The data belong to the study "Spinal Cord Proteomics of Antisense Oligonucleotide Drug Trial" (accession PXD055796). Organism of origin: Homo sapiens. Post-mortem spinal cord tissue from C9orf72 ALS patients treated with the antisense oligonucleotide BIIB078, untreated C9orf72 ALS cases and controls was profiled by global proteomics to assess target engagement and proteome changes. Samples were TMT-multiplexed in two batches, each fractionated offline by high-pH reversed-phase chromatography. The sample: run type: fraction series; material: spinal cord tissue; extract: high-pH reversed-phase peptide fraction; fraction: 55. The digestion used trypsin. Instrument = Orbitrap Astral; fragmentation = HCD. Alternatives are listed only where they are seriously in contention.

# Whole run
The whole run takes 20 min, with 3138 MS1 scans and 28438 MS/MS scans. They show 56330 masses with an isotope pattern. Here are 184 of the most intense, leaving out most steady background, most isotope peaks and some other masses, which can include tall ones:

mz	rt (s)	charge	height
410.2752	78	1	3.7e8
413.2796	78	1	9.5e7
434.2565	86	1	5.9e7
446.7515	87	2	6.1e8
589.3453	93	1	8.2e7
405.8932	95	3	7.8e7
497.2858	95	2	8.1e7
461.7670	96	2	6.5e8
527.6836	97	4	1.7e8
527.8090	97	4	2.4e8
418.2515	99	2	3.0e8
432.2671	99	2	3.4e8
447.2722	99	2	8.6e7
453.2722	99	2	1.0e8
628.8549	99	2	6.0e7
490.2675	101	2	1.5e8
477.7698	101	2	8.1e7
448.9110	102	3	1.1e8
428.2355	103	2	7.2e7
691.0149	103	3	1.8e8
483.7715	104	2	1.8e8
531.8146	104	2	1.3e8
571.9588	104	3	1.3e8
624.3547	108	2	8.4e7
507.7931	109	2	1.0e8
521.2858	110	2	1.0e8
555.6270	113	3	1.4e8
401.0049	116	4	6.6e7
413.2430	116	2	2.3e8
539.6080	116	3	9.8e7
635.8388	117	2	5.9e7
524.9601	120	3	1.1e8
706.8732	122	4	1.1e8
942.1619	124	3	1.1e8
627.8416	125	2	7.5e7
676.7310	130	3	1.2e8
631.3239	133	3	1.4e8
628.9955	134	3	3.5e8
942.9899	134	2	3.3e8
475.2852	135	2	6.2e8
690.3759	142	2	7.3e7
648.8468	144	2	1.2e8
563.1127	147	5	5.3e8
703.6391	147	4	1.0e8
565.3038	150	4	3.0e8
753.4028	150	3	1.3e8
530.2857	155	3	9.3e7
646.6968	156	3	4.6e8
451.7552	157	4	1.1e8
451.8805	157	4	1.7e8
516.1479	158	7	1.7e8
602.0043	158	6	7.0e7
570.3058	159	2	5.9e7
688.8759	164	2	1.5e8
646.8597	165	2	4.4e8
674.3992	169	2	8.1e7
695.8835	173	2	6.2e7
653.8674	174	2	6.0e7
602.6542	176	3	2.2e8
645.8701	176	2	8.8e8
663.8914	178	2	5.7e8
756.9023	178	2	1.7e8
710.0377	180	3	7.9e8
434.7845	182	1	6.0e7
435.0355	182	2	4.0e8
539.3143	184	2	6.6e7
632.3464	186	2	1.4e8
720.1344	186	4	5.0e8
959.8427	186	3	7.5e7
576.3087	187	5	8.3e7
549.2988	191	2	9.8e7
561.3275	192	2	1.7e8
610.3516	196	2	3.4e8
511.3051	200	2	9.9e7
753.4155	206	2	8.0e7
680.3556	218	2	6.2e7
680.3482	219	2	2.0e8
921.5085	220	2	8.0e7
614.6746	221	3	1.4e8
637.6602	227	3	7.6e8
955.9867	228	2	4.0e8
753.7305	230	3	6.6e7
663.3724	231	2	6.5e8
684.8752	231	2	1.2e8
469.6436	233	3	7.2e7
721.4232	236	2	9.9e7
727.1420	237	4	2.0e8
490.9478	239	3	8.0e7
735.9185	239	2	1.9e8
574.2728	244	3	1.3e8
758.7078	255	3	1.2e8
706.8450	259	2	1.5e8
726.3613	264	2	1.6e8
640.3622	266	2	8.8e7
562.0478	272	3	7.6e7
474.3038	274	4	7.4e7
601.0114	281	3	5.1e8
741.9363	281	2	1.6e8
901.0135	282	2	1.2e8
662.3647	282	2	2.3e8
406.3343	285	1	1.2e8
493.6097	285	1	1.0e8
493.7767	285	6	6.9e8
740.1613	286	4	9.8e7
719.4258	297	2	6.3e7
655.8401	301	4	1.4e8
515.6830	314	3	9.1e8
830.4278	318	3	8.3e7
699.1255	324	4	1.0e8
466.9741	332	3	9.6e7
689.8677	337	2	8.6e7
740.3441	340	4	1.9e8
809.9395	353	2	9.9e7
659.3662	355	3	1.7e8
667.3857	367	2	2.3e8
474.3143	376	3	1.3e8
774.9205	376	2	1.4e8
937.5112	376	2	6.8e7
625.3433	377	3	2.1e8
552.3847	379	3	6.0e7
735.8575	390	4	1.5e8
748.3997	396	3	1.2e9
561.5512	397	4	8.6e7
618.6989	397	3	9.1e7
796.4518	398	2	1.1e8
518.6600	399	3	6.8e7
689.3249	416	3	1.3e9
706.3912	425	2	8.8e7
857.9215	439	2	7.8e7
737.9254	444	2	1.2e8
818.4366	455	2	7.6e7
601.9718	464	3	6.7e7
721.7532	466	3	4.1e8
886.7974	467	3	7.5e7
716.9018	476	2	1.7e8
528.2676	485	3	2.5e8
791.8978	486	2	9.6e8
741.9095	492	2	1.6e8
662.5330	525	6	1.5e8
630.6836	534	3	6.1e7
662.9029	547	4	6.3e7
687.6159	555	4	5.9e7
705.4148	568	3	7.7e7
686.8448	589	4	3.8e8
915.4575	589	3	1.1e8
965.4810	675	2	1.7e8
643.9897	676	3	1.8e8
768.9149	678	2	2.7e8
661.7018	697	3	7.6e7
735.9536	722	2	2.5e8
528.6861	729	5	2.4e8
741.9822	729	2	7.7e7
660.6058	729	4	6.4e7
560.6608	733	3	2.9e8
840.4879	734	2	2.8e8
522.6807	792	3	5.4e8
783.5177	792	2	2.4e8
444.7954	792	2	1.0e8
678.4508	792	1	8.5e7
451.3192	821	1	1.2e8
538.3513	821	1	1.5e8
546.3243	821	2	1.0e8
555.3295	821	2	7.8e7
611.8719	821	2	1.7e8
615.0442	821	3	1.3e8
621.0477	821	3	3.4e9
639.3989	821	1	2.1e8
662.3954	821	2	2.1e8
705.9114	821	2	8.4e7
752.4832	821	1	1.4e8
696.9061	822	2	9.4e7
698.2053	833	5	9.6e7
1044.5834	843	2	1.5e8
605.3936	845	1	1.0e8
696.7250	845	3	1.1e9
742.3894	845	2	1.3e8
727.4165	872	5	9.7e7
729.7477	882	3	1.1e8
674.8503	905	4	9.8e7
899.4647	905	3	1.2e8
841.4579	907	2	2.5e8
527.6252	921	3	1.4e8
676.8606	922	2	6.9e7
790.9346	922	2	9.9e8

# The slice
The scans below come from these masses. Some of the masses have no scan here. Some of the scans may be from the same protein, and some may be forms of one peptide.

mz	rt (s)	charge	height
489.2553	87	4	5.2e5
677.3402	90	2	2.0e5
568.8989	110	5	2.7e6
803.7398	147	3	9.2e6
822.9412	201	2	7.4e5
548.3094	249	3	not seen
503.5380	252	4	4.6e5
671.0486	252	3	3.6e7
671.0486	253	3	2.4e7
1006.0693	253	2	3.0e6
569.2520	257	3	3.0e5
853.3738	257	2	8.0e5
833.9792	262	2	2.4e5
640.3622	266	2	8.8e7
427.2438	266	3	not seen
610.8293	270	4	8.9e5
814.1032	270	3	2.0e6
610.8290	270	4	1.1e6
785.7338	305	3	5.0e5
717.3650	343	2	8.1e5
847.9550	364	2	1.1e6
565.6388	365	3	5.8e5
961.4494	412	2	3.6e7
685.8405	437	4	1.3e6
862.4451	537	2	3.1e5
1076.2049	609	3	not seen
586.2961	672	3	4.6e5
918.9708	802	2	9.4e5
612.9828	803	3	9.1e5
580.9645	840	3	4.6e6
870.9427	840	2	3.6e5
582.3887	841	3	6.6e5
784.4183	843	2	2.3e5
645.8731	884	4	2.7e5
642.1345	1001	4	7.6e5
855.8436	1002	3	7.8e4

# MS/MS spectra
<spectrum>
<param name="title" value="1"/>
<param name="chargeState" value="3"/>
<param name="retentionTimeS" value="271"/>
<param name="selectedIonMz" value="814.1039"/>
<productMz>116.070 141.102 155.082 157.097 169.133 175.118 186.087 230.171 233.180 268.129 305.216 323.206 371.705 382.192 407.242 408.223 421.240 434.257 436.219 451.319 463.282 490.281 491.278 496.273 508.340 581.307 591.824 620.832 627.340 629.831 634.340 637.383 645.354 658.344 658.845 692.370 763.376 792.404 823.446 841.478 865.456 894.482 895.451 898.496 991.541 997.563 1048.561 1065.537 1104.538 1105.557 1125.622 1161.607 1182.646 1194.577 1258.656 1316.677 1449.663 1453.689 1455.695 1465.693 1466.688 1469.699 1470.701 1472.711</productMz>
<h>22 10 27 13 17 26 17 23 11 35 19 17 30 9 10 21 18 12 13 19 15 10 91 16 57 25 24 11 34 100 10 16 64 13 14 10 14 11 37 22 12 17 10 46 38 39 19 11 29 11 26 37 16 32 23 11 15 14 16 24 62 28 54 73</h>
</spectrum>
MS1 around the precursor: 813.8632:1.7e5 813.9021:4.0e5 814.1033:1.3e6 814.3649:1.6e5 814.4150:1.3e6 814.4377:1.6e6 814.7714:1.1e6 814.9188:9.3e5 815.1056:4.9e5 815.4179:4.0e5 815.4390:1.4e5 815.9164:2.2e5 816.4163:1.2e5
Candidates, best first: {"[TMTpro]-GEPGPVGVQGPP[Oxidation]GPAGEEGK[TMTpro]": "90%"}
Ion assignments: y10²⁺ (629.831), b2 (491.278), b4 (645.354), y2 (508.340), b7 (898.496), b8 (997.563), y7 (991.541), y9 (1161.607), y5 (823.446), int GPP[Oxidation] (268.129), b4-H2O (627.340), int PG (155.082), b9 (1125.622), y9²⁺ (581.307), y10 (1258.656), b6 (841.478), int PGPVG (408.223), tag ion (305.216), y8 (1048.561), y1 (451.319), y6 (894.482), int QG (186.087), y3 (637.383), y7²⁺ (496.273), b10 (1182.646), a2 (463.282), y11²⁺ isotope (658.845), y11²⁺ (658.344), int VG (157.097), int PP[Oxidation]GPA (436.219), y10-H2O²⁺ (620.832)

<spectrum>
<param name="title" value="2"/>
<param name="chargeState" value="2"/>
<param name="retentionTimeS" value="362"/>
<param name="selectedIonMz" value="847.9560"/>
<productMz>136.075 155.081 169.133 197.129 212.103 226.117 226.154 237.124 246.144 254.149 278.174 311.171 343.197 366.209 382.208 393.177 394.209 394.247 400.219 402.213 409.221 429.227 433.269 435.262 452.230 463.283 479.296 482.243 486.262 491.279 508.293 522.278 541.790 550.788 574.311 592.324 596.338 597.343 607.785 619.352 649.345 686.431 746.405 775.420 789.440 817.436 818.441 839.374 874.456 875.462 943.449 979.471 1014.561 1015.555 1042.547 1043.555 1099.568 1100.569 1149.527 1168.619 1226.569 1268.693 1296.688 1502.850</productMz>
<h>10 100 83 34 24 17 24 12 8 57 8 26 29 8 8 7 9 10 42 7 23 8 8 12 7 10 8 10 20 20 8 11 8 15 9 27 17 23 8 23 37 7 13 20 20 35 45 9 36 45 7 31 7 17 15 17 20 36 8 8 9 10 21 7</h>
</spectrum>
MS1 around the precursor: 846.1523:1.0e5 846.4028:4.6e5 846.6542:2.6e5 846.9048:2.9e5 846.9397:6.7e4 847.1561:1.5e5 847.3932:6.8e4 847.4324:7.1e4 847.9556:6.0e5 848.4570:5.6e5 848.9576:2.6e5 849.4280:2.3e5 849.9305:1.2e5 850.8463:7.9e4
Candidates, best first: {"[TMTpro]-GETGPAGPAGPVGPVGA": "99%"}
Ion assignments: int GPV (254.149), y5 (400.219), b4 (649.345), b7 (874.456), b6 (817.436), y4 (343.197), b3 (592.324), int GPVG (311.171), a6 (789.440), b10 (1099.568), b2 (491.279), y7 (596.338), b9 isotope (1043.555), int GPA (226.117), b9 (1042.547), b5 (746.405), a2 (463.283), b3-H2O (574.311), int PAGPA (394.209), y3 (246.144)

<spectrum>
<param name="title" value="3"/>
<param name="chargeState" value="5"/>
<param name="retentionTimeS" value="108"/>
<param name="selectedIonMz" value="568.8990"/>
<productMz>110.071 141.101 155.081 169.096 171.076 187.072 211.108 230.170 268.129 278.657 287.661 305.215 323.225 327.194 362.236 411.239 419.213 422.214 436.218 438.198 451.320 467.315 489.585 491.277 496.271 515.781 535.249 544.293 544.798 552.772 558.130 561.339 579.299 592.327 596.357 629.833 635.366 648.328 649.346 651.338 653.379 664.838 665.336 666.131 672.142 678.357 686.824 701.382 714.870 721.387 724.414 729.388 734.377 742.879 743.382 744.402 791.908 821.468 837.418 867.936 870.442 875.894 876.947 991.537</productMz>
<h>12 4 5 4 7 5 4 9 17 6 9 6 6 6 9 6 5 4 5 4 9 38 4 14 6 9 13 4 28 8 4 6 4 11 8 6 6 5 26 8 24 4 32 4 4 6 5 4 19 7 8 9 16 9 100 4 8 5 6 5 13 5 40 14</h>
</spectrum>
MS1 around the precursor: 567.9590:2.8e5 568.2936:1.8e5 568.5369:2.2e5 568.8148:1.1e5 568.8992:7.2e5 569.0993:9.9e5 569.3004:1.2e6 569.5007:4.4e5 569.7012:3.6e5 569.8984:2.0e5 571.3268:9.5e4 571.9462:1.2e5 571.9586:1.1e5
Candidates, best first: unknown

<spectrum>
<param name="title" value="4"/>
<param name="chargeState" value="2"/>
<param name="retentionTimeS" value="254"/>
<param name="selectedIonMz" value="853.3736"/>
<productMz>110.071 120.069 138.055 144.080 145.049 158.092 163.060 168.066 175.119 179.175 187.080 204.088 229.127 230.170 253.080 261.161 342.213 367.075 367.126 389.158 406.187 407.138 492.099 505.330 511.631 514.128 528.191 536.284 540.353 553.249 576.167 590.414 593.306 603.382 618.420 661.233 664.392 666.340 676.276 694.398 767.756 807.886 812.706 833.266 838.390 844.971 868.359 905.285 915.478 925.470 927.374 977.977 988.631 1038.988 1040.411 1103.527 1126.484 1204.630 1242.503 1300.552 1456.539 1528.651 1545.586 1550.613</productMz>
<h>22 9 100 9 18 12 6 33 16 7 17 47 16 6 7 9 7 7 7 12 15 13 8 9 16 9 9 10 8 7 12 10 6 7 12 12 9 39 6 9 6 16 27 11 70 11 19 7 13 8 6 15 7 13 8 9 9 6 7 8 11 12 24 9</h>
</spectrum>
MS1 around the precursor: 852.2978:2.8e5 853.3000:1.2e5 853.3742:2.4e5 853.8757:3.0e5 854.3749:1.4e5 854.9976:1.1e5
Candidates, best first: {"[TMTpro]-C[Carbamidomethyl]AGC[Carbamidomethyl]DGDLFC[Carbamidomethyl]AR": "99%"}
Ion assignments: y7 (838.390), y5 (666.340), b5 (868.359), y2-NH3 (229.127), y1 (175.119), y3 (406.187), y3-NH3 (389.158), y1-NH3 (158.092), b2 (536.284), b9 (1300.552), b7 (1040.411), y4 (553.249), b3 (593.306)

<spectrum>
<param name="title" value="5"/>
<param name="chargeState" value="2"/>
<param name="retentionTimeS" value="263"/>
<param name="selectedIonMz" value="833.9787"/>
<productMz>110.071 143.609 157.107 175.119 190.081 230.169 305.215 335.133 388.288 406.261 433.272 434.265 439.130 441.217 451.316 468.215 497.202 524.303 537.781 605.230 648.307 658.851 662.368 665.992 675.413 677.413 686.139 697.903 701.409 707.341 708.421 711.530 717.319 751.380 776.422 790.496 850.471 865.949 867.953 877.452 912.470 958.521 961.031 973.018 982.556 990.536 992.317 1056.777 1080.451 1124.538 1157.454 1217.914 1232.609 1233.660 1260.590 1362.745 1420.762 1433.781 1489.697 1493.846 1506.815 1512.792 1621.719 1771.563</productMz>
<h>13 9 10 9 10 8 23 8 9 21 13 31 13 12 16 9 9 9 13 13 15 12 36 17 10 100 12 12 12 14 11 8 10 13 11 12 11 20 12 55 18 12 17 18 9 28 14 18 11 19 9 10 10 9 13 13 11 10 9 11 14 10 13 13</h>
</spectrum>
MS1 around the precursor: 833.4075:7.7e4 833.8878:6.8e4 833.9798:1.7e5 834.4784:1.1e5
Candidates, best first: {"[TMTpro]-EVESQLPEK[TMTpro]": "98%"}
Ion assignments: y3 (677.413), b5 (877.452), b3 (662.368), b1 (434.265), b6 (990.536), tag ion (305.215), a1 (406.261), y1 (451.316), y4 (790.496)

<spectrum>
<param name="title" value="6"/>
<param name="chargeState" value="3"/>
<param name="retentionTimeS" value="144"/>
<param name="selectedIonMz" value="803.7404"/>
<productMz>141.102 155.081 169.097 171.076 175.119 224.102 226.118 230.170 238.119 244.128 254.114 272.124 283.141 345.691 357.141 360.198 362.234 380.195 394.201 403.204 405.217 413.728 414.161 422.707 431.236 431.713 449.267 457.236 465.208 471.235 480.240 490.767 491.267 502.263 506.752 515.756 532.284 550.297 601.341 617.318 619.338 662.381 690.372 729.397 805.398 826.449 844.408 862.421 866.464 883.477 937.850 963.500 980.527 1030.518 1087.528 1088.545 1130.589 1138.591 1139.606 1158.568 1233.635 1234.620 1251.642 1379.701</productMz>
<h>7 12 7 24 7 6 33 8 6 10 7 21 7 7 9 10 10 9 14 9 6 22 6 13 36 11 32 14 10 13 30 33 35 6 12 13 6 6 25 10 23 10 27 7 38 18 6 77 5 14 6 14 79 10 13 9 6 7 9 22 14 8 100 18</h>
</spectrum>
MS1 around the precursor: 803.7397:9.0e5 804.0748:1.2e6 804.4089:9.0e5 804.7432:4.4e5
Candidates, best first: {"[TMTpro]-GSP[Oxidation]GADGPAGAP[Oxidation]GTPGPQGIAGQR": "75%"}
Ion assignments: y13 (1251.642), y10 (980.527), b7 (862.421), b6 (805.398), y4 (431.236), y10²⁺ isotope (491.267), int PQ (226.118), y10²⁺ (490.767), b2 (449.267), b5 (690.372), y6 (601.341), int P[Oxidation]G (171.076), b4 (619.338), b11 (1158.568), y8²⁺ (413.728), int P[Oxidation]GT (272.124), y8 (826.449), y15 (1379.701), y13-H2O (1233.635), y10-NH3 (963.500), y9 (883.477), b10 (1087.528), int GP (155.081), y3 (360.198), b9 (1030.518), y13-H2O²⁺ (617.318), b1 (362.234), a5 (662.381), int PGPQ (380.195), int P[Oxidation]GAD (357.141), y13-NH3 (1234.620), y1 (175.119), int PA (169.097), int GPQ (283.141), y12 (1138.591), int PA-CO (141.102), y7 (729.397), int P[Oxidation]GT-H2O (254.114), int P[Oxidation]GADG (414.161), y8-NH3²⁺ (405.217), int PGPQGI (550.297), b7-H2O (844.408), y11-H2O²⁺ (532.284)

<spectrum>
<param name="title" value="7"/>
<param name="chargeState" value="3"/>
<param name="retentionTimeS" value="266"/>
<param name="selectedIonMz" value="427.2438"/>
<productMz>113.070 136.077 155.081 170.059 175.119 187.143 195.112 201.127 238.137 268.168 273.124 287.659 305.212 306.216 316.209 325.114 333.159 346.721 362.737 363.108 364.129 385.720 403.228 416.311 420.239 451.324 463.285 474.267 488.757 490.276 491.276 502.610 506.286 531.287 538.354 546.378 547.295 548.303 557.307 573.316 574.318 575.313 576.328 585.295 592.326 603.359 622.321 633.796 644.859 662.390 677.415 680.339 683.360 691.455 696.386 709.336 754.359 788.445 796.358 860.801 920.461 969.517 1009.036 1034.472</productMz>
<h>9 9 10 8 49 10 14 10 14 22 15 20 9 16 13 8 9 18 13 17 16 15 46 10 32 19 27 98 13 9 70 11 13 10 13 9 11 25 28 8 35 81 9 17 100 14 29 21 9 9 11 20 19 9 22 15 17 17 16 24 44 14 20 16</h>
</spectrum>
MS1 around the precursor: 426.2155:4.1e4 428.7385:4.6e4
Candidates, best first: {"[TMTpro]-DATLTALDR": "99%"}
Ion assignments: b3 (592.326), y4 (474.267), y5 (575.313), b2 (491.276), y1 (175.119), y3 (403.228), b3-H2O (574.318), b1 (420.239), y5-H2O (557.307), a2 (463.285), b5-H2O (788.445), tag ion (305.212)

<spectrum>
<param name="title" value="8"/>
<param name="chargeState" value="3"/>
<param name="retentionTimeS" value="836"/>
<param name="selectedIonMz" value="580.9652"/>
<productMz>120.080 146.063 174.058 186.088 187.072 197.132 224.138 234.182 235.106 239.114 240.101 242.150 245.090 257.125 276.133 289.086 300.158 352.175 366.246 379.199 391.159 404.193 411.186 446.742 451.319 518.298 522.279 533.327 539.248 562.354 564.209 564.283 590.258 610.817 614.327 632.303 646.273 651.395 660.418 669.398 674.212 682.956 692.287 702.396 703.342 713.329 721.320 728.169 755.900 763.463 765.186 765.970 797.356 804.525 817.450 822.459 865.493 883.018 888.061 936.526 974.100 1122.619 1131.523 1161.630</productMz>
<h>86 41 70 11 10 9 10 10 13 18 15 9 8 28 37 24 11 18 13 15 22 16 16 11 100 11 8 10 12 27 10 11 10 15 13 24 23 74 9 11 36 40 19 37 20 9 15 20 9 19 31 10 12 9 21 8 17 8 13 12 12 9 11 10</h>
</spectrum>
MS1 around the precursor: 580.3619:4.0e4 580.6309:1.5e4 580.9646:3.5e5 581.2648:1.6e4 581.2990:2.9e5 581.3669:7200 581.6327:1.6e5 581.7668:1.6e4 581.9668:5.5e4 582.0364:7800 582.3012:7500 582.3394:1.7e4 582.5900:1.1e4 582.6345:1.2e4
Candidates, best first: {"[Acetyl]-MDFQQLADVAEK[TMTpro]": "99%"}
Ion assignments: y1 (451.319), imm(F) (120.080), y3 (651.395), b1 (174.058), a1 (146.063), y2-H2O (562.354), b2 (289.086), int DFQ (391.159), y5 (865.493), int FQQ (404.193), y6 (936.526), b4 (564.209)

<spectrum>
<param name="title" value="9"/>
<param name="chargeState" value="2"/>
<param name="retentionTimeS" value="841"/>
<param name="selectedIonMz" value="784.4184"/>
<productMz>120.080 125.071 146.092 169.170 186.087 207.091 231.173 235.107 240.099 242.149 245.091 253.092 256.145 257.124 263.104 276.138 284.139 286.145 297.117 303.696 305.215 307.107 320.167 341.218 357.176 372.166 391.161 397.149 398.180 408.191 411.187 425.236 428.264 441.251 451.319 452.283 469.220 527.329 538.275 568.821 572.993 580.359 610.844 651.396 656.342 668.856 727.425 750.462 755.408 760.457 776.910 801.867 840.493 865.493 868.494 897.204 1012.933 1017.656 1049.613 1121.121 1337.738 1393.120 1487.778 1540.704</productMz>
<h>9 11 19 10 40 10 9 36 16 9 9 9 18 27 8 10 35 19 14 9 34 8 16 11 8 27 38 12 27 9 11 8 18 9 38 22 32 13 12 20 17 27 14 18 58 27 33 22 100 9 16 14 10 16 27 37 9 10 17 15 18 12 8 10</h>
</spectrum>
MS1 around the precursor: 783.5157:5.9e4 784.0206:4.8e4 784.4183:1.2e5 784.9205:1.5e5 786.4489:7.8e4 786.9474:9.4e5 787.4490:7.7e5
Compared with scan 8, this peptide measures about 173.05 Da lighter. The peaks in common include that scan's y1, y3 and y5. Shifted by that mass: scan 8's b4 to 391.161 (b3 here).
Candidates, best first: {"DFQQLADVAEK[TMTpro]": "99%"}
Ion assignments: y1 (451.319), b3 (391.161), a2 (235.107), tag ion (305.215), y2 (580.359), y4 (750.462), y3 (651.396), y7 (1049.613), y5 (865.493), b2-H2O (245.091), imm(F) (120.080), b2 (263.104)

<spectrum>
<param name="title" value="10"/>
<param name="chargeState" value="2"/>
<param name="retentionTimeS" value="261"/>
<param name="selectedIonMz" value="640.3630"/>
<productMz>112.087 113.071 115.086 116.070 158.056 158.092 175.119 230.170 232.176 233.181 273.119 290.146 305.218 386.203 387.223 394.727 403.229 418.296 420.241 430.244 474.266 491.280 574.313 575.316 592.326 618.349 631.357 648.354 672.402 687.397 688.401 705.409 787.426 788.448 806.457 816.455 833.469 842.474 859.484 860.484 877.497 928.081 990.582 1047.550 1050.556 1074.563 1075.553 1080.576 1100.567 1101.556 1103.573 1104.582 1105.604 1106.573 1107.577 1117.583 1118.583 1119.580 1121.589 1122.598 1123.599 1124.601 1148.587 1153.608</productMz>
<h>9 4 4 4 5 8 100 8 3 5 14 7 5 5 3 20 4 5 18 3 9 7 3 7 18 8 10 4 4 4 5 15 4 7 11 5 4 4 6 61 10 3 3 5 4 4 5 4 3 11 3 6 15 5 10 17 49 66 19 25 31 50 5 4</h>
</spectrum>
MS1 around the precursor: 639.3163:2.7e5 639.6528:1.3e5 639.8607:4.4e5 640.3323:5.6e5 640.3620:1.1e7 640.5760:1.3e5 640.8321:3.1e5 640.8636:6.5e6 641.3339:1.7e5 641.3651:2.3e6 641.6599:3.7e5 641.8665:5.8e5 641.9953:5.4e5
Same neutral mass as scan 7, at another charge and at about the same time. The peaks in common include scan 7's b1, b2, b3, y1, y3, y4 and y5.
Candidates, best first: {"[TMTpro]-DATLTALDR": "99%"}
Ion assignments: y1 (175.119), y8 (860.484), b1 (420.241), b3 (592.326), b4 (705.409), b8 (1105.604), y2-NH3 (273.119), b5 (806.457), p-H2O²⁺ (631.357), b6 (877.497), y4 (474.266), imm(R-NH3) (112.087), y1-NH3 (158.092), b5-H2O (788.448), b2 (491.280), y5 (575.316), y2 (290.146), b6-H2O (859.484), y3-NH3 (386.203), y6 (688.401), y3 (403.229), y8-H2O (842.474), b4-H2O (687.397), b3-H2O (574.313), int ATLT (387.223), b7 (990.582)

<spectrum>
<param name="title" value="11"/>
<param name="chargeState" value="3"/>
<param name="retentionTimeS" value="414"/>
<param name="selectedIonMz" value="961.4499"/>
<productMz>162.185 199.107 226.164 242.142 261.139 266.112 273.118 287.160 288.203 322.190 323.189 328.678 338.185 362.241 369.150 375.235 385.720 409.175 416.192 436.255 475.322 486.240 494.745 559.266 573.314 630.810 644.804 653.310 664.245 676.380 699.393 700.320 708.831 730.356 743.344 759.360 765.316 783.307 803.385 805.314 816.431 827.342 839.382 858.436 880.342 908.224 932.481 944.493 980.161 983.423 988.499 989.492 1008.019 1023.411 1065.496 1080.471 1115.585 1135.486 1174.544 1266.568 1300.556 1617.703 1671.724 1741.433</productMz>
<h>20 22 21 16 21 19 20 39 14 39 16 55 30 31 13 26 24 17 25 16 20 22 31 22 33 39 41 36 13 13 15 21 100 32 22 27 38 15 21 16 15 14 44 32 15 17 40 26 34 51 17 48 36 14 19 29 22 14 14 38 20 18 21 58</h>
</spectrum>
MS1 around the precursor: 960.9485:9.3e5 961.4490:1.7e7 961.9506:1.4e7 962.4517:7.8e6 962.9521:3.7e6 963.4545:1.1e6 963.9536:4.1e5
Candidates, best first: {"[TMTpro]-MHTAAGDEGGGQSLVSPGSC[Carbamidomethyl]LEDFR": "99%"}
Ion assignments: b12²⁺ (708.831), b3-H2O²⁺ (328.678), y8 (983.423), y6 (839.382), b11²⁺ (644.804), b2²⁺ (287.160), y2 (322.190), y11 (1266.568), b2 (573.314), b15²⁺ (858.436), b7²⁺ (494.745), y9 (1080.471), b8²⁺ (559.266), b13-H2O²⁺ (743.344), b12-NH3²⁺ (700.320), int GQS (273.118), b7 (988.499), b1 (436.255), b5 (816.431), b9 (1174.544)

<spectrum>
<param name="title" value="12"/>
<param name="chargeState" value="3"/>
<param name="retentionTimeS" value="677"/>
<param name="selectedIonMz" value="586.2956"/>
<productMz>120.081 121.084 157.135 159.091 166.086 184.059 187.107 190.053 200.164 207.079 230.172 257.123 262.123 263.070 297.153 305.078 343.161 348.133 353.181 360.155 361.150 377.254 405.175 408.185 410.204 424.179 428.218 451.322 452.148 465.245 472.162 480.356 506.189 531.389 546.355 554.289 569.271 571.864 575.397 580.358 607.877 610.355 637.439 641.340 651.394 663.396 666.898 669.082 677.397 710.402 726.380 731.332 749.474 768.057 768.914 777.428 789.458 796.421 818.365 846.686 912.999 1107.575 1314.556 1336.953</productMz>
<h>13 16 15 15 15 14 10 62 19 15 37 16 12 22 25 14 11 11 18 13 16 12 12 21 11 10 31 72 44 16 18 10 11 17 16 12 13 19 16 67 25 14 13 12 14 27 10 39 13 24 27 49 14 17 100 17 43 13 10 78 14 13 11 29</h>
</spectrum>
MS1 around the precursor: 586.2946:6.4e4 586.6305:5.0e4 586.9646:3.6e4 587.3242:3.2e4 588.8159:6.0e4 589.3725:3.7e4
Relative to scan 8, the neutral mass is about 15.99 Da heavier. Recurring here: that scan's y1 and y3. Moved by the same mass: scan 8's b1 to 190.053, b2 to 305.078.
Candidates, best first: {"[Acetyl]-M[Oxidation]DFQQLADVAEK[TMTpro]": "99%"}
Ion assignments: y1 (451.322), y2 (580.358), b1 (190.053), b3 (452.148), b2 (305.078), y3 (651.394), imm(F) (120.081)

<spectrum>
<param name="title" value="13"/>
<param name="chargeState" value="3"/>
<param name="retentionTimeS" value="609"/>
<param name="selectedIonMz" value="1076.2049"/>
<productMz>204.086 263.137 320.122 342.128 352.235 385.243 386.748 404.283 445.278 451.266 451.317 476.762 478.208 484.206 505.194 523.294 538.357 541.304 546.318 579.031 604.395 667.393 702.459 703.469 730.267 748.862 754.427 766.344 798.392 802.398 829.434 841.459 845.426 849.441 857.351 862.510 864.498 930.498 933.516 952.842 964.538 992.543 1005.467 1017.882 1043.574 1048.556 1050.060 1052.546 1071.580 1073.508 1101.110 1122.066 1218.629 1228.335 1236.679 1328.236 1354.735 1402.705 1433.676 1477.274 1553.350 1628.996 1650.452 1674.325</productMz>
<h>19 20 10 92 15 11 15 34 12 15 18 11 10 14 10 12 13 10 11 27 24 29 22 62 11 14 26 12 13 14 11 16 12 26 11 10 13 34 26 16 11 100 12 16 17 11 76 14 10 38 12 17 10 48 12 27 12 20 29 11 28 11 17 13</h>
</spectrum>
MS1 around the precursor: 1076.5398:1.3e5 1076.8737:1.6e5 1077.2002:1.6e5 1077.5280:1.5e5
Candidates, best first: {"[TMTpro]-VTVVC[Carbamidomethyl]EPEDYVVVSTEM[Oxidation]QSSESK[TMTpro]": "99%"}
Ion assignments: b6 (992.543), int PED (342.128), b4 (703.469), b1 (404.283), y10 (1433.676), y3 (667.393), y4 (754.427), b3 (604.395), y1 (451.317), y5 (841.459), y2 (538.357), int VVVS (385.243), int PEDY (505.194), b7-H2O (1071.580), b8 (1218.629)

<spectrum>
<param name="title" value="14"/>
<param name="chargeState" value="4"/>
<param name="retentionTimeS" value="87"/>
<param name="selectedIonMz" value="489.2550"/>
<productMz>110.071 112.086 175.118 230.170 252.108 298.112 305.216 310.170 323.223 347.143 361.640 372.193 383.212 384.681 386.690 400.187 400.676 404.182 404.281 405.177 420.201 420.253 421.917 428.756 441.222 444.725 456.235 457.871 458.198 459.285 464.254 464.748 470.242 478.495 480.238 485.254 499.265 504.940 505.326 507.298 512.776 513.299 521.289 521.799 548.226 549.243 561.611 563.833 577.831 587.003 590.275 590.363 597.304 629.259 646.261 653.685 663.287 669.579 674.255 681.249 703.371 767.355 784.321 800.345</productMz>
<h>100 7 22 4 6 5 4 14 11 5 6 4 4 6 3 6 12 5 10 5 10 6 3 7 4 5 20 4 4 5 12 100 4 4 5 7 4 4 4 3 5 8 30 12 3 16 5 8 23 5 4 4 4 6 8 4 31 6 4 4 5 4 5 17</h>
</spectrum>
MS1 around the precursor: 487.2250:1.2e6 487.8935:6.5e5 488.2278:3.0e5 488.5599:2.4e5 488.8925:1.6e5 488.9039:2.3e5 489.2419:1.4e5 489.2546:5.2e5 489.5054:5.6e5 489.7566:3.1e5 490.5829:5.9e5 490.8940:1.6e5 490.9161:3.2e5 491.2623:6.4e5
Candidates, best first: {"[TMTpro]-RTHNDIIHNENMR": "99%"}
Ion assignments: b5²⁺ (464.748), imm(H) (110.071), y5 (663.287), b6²⁺ (521.289), b7²⁺ (577.831), y1 (175.118), b5-NH3²⁺ (456.235), y6 (800.345), y4 (549.243), b5³⁺ (310.170), y6²⁺ (400.676), y3 (420.201), y5-NH3 (646.261), imm(R-NH3) (112.086), int HN (252.108), b6-NH3²⁺ (512.776), tag ion (305.216)

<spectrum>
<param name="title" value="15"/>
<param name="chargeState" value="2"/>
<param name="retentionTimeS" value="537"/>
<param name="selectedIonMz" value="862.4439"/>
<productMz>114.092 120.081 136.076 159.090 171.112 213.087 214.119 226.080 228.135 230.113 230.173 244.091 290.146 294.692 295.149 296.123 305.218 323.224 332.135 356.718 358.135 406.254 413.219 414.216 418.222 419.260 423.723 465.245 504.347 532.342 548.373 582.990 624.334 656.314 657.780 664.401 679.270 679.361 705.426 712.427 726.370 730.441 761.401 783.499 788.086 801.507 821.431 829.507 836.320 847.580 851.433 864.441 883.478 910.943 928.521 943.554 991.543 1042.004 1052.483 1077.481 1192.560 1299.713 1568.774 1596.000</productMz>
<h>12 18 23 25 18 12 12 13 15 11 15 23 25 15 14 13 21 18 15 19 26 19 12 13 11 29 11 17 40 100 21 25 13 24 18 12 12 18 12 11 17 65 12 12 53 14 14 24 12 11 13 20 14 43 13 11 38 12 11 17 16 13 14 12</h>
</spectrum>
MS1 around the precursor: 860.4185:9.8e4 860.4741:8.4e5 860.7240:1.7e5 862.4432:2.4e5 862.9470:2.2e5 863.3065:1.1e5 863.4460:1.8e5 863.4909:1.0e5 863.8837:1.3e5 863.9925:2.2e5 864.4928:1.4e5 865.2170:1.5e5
Candidates, best first: {"[TMTpro]-NIPTVNENLENY": "99%"}
Ion assignments: b2 (532.342), b4 (730.441), a2 (504.347), b1 (419.260), int NEN (358.135), b5 (829.507), imm(Y) (136.076), y9-H2O (1077.481), y10 (1192.560), b9 (1299.713), y2 (296.123), b4-H2O (712.427), b6 (943.554)

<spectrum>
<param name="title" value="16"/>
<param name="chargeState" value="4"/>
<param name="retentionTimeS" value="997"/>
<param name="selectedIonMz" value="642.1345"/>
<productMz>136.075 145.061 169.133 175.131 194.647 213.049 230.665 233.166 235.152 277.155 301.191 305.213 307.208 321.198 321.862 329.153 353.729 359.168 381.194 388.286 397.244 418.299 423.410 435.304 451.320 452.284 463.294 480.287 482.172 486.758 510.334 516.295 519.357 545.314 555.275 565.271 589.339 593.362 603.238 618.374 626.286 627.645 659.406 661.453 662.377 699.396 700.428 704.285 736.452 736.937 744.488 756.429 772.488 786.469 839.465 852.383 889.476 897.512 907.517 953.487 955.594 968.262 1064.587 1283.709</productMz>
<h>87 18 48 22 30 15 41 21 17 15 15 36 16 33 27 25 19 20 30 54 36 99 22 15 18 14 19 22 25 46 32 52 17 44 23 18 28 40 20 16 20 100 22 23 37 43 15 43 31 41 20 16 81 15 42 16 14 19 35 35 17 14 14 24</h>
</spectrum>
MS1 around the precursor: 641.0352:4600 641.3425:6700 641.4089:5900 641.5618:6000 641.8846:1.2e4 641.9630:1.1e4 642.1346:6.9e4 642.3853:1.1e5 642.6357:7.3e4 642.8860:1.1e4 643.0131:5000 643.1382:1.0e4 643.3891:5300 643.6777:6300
Candidates, best first: {"[TMTpro]-LPSGLPVSLLTLYLDNNK[TMTpro]": "90%"}
Ion assignments: b1 (418.299), imm(Y) (136.075), b5 (772.488), y9²⁺ (699.396), y3-NH3 (662.377), tag ion (305.213), int LPVS (397.244), y5 (907.517), b4 (659.406), y13²⁺ (897.512), y1 (451.320)

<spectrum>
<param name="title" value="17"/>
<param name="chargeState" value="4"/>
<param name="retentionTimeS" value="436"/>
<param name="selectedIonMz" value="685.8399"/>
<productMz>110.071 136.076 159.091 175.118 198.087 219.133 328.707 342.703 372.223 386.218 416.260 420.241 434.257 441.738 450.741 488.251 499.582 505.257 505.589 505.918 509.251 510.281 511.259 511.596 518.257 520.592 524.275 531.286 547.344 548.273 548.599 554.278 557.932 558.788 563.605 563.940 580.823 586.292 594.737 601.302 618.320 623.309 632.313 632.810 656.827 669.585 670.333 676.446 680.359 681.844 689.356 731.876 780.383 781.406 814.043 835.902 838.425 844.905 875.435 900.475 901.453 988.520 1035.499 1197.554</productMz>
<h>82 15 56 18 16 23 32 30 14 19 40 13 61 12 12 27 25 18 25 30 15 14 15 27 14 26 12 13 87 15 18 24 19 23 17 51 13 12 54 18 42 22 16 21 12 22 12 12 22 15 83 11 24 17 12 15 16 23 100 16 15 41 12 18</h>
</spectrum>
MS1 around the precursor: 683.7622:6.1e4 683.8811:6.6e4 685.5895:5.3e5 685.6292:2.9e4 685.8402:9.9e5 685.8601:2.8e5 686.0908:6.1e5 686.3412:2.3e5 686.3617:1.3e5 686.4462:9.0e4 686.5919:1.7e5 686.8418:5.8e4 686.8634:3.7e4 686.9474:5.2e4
Candidates, best first: {"[TMTpro]-ELHSEFSEVM[Oxidation]NEIWASDQIR": "90%"}
Ion assignments: y7 (875.435), b2 (547.344), y6 (689.356), imm(H) (110.071), b1 (434.257), imm(W) (159.091), y5 (618.320), y8 (988.520), y3 (416.260), b3²⁺ (342.703), b7-H2O²⁺ (558.788), b8-H2O²⁺ (623.309), b8²⁺ isotope (632.810), b4²⁺ (386.218), y1 (175.118), b8²⁺ (632.313), b5 (900.475), b9²⁺ (681.844), y4 (531.286), b5-H2O²⁺ (441.738), b5²⁺ (450.741), b6²⁺ (524.275)

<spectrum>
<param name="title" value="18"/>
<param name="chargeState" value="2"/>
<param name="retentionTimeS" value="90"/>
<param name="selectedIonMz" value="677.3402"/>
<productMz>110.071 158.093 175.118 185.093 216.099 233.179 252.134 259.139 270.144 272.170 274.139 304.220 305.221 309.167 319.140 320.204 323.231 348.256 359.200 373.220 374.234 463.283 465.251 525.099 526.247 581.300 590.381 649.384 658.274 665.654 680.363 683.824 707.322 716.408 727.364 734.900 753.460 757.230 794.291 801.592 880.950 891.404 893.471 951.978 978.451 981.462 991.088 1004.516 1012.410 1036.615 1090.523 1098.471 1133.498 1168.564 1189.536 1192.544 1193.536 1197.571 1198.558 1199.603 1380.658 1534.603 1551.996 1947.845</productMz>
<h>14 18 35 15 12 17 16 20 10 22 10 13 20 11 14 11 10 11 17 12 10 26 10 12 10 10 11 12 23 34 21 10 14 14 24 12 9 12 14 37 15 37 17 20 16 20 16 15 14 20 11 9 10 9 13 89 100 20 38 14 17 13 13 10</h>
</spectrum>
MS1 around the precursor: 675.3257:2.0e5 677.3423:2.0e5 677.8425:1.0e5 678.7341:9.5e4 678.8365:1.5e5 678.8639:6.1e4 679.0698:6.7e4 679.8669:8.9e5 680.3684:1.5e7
Candidates, best first: {"[TMTpro]-ASPSC[Carbamidomethyl]SSPTR": "90%"}
Ion assignments: y8 (891.404), y1 (175.118), b2 (463.283), b7 (981.462), y2-NH3 (259.139), y1-NH3 (158.093), y6 (707.322), y3 (373.220), a1 (348.256)

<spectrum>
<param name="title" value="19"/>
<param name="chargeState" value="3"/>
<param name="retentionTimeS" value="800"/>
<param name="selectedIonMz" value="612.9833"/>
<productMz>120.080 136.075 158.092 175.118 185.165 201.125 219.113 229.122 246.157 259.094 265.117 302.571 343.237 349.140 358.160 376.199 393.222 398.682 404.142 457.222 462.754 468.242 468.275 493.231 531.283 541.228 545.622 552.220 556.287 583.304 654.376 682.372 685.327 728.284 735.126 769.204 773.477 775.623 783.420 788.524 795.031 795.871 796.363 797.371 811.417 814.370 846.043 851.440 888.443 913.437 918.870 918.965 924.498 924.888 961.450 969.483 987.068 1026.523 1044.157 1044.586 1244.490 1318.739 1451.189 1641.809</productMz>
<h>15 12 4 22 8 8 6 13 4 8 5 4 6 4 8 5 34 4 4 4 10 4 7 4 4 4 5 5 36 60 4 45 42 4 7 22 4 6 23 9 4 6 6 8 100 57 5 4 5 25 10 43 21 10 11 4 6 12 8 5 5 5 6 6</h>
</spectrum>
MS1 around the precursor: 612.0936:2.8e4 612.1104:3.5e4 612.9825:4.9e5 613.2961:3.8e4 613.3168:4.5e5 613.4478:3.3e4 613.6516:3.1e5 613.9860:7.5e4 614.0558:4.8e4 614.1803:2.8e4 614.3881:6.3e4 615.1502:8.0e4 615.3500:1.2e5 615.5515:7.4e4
Candidates, best first: {"[TMTpro]-YDVEIVEEYFAR": "99%"}
Ion assignments: b4 (811.417), b2 (583.304), y6 (814.370), b3 (682.372), p²⁺ (918.965), y5 (685.327), y4 (556.287), y3 (393.222), y7 (913.437), a4 (783.420), y1 (175.118), b5 (924.498), imm(F) (120.080), y8 (1026.523), imm(Y) (136.075), int EE (259.094), int VEE (358.160), b1 (468.275), int FA (219.113), y6-H2O (796.363), y3-NH3 (376.199), y6-H2O²⁺ (398.682), y1-NH3 (158.092), y2 (246.157), y7²⁺ (457.222), a3 (654.376)

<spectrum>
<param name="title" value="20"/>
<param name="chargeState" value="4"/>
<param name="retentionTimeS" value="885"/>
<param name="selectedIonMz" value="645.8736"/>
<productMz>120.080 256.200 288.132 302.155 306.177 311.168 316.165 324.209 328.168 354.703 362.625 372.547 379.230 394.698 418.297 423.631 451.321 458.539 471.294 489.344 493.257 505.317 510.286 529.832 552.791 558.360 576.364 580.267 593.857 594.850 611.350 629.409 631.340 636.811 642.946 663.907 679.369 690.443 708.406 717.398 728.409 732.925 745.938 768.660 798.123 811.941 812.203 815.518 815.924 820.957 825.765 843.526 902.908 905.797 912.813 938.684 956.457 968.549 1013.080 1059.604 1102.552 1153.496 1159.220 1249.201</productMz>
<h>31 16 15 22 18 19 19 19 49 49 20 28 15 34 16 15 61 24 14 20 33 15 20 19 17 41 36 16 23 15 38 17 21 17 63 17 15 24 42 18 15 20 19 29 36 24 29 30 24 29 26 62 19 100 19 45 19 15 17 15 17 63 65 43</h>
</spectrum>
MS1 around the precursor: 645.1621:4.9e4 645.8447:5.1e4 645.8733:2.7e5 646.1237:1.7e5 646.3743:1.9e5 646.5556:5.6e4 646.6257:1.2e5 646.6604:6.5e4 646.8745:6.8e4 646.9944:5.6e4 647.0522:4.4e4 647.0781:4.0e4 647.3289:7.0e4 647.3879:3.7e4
Candidates, best first: {"[TMTpro]-LASAPVPFTVLSLTGNPC[Carbamidomethyl]K[TMTpro]": "90%"}
Ion assignments: b6 (843.526), y1 (451.321), y3²⁺ (354.703), y3 (708.406), b3-H2O (558.360), y2 (611.350), b3 (576.364), imm(F) (120.080), y12²⁺ (820.957), y12-H2O²⁺ (811.941), b2 (489.344), y2²⁺ (306.177), b1 (418.297)

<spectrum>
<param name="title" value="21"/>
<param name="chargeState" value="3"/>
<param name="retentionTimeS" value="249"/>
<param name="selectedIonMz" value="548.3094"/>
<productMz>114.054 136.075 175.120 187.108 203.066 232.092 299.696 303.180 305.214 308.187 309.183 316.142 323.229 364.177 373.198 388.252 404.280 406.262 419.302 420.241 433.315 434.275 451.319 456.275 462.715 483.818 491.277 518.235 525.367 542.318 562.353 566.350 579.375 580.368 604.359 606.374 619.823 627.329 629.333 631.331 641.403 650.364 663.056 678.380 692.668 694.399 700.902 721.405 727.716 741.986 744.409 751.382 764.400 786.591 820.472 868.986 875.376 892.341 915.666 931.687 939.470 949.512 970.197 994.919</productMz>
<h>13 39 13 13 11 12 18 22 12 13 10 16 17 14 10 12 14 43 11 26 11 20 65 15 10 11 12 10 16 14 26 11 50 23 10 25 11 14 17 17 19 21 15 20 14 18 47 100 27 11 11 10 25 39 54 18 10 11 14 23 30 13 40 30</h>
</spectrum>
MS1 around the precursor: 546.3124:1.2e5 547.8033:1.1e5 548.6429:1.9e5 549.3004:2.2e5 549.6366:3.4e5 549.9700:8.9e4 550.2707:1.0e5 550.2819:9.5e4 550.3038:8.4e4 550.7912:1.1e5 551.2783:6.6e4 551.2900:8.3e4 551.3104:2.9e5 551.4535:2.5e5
Candidates, best first: {"[TMTpro]-TLSDVEDQK[TMTpro]": "99%"}
Ion assignments: b4 (721.405), y1 (451.319), b5 (820.472), y2 (579.375), b1 (406.262), y2-NH3 (562.353), b3 (606.374), y3 (694.399), b6 (949.512), tag ion (305.214)

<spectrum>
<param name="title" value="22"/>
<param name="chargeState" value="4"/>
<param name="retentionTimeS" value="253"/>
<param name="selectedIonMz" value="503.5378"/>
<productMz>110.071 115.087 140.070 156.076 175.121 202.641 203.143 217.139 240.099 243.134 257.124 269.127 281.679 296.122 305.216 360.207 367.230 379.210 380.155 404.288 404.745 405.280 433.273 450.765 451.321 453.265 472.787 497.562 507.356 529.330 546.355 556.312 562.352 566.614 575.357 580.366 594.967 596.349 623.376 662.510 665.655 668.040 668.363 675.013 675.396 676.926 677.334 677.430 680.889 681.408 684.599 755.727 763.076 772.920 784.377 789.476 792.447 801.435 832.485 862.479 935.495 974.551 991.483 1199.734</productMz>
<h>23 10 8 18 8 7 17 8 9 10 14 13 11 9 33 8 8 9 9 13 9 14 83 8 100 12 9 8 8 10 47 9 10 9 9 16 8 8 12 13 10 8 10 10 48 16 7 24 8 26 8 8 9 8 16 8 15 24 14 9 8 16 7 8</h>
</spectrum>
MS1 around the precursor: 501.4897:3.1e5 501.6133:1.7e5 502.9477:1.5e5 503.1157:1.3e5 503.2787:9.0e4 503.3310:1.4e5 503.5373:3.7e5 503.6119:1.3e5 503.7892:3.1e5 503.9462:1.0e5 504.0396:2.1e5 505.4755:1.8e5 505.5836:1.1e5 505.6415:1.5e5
Candidates, best first: {"[TMTpro]-QLER[Deamidated]QQLETEK[TMTpro]": "90%"}
Ion assignments: y1 (451.321), b1 (433.273), b3 (675.396), b2 (546.355), tag ion (305.216), y3 (681.408), y2 (580.366), y4-H2O (792.447), a1 (405.280), b4 (832.485), int QQ (257.124), y5-H2O²⁺ (453.265), y2-H2O²⁺ (281.679), int LE (243.134), y2-H2O (562.352), b2-NH3 (529.330)

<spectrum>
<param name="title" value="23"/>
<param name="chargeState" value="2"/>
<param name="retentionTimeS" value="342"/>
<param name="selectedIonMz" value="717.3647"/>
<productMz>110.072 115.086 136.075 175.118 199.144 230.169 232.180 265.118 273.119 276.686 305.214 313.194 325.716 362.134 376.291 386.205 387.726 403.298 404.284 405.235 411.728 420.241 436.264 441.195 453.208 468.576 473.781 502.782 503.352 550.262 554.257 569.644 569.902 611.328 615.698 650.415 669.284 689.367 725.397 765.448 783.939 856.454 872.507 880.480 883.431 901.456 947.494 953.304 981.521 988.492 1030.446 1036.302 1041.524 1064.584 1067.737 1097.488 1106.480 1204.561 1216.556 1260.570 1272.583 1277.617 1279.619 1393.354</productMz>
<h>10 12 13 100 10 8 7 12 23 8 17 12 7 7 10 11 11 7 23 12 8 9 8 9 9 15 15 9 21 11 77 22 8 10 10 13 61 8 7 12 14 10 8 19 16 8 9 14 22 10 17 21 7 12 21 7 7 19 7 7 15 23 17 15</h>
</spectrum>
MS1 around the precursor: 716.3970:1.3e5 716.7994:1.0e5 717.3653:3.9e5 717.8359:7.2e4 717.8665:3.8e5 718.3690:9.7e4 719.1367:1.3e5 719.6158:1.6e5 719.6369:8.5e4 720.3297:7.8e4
Candidates, best first: {"[TMTpro]-VVFDDTYDR": "99%"}
Ion assignments: y1 (175.118), y4 (554.257), y5 (669.284), b1 (404.284), y2-NH3 (273.119), b6 (981.521), b2 (503.352), b5 (880.480), tag ion (305.214), y8 (1030.446), imm(Y) (136.075), b3 (650.415), int TY (265.118), b4 (765.448), a1 (376.291), y3 (453.208)

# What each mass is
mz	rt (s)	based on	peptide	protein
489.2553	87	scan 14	[TMTpro]-RTHNDIIHNENMR	EZR
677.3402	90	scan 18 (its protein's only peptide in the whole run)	[TMTpro]-ASPSC[Carbamidomethyl]SSPTR	NOPCHAP1 (rests on one peptide)
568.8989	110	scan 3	no label	-
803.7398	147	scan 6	[TMTpro]-GSP[Oxidation]GADGPAGAP[Oxidation]GTPGPQGIAGQR (uncertain)	COL1A1, if the peptide is right
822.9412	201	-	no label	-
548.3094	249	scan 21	[TMTpro]-TLSDVEDQK[TMTpro]	UBR4
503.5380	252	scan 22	[TMTpro]-QLER[Deamidated]QQLETEK[TMTpro]	EZR
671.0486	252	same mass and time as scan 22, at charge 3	[TMTpro]-QLER[Deamidated]QQLETEK[TMTpro]	EZR
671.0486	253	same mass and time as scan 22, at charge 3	[TMTpro]-QLER[Deamidated]QQLETEK[TMTpro]	EZR
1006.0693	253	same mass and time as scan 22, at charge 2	[TMTpro]-QLER[Deamidated]QQLETEK[TMTpro]	EZR
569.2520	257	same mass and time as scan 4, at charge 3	[TMTpro]-C[Carbamidomethyl]AGC[Carbamidomethyl]DGDLFC[Carbamidomethyl]AR	ZFYVE19
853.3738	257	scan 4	[TMTpro]-C[Carbamidomethyl]AGC[Carbamidomethyl]DGDLFC[Carbamidomethyl]AR	ZFYVE19
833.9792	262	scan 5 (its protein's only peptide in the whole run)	[TMTpro]-EVESQLPEK[TMTpro]	SMARCA2 (rests on one peptide)
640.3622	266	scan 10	[TMTpro]-DATLTALDR	HADHA
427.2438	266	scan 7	[TMTpro]-DATLTALDR	HADHA
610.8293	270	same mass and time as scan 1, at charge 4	[TMTpro]-GEPGPVGVQGPP[Oxidation]GPAGEEGK[TMTpro]	COL1A1
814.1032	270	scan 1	[TMTpro]-GEPGPVGVQGPP[Oxidation]GPAGEEGK[TMTpro]	COL1A1
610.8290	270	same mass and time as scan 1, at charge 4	[TMTpro]-GEPGPVGVQGPP[Oxidation]GPAGEEGK[TMTpro]	COL1A1
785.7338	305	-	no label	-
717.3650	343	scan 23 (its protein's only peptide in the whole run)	[TMTpro]-VVFDDTYDR	CA3 (rests on one peptide)
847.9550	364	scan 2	[TMTpro]-GETGPAGPAGPVGPVGA	COL1A1
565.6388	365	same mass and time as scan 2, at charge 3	[TMTpro]-GETGPAGPAGPVGPVGA	COL1A1
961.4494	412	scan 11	[TMTpro]-MHTAAGDEGGGQSLVSPGSC[Carbamidomethyl]LEDFR	COL4A2
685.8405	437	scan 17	[TMTpro]-ELHSEFSEVM[Oxidation]NEIWASDQIR	HADHA
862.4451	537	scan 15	[TMTpro]-NIPTVNENLENY	LUM
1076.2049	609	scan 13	[TMTpro]-VTVVC[Carbamidomethyl]EPEDYVVVSTEM[Oxidation]QSSESK[TMTpro]	ATIC
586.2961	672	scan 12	[Acetyl]-M[Oxidation]DFQQLADVAEK[TMTpro]	MTURN
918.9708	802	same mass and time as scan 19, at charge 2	[TMTpro]-YDVEIVEEYFAR	UBR4
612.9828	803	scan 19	[TMTpro]-YDVEIVEEYFAR	UBR4
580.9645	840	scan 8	[Acetyl]-MDFQQLADVAEK[TMTpro]	MTURN
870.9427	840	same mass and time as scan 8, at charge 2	[Acetyl]-MDFQQLADVAEK[TMTpro]	MTURN
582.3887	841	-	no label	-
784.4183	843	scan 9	DFQQLADVAEK[TMTpro]	MTURN
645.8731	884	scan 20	[TMTpro]-LASAPVPFTVLSLTGNPC[Carbamidomethyl]K[TMTpro]	UBR4
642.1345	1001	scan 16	[TMTpro]-LPSGLPVSLLTLYLDNNK[TMTpro]	LUM
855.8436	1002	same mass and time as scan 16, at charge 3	[TMTpro]-LPSGLPVSLLTLYLDNNK[TMTpro]	LUM

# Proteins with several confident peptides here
- Scans 1 and 2: 2 peptides of Collagen alpha-1(I) chain (COL1A1, P02452). These scans cover residues 449-468 and 1067-1083 of its 1464 residues. Scan 6 may belong here too.
- Scans 7, 10 and 17: 2 peptides of Trifunctional enzyme subunit alpha, mitochondrial (HADHA, P40939). These scans cover residues 67-86 and 391-399 of its 763 residues.
- Scans 8, 9 and 12: 2 peptides of Maturin (MTURN, Q8N3F0). These scans cover residues 1-12 of its 131 residues.
- Scans 14 and 22: 2 peptides of Ezrin (EZR, P15311). These scans cover residues 317-327 and 547-559 of its 586 residues.
- Scans 15 and 16: 2 peptides of Lumican (LUM, P51884). These scans cover residues 199-216 and 268-279 of its 338 residues.
- Scans 19, 20 and 21: 3 peptides of E3 ubiquitin-protein ligase UBR4 (UBR4, Q5T4S7). These scans cover residues 166-174, 1085-1096 and 1945-1963 of its 5183 residues.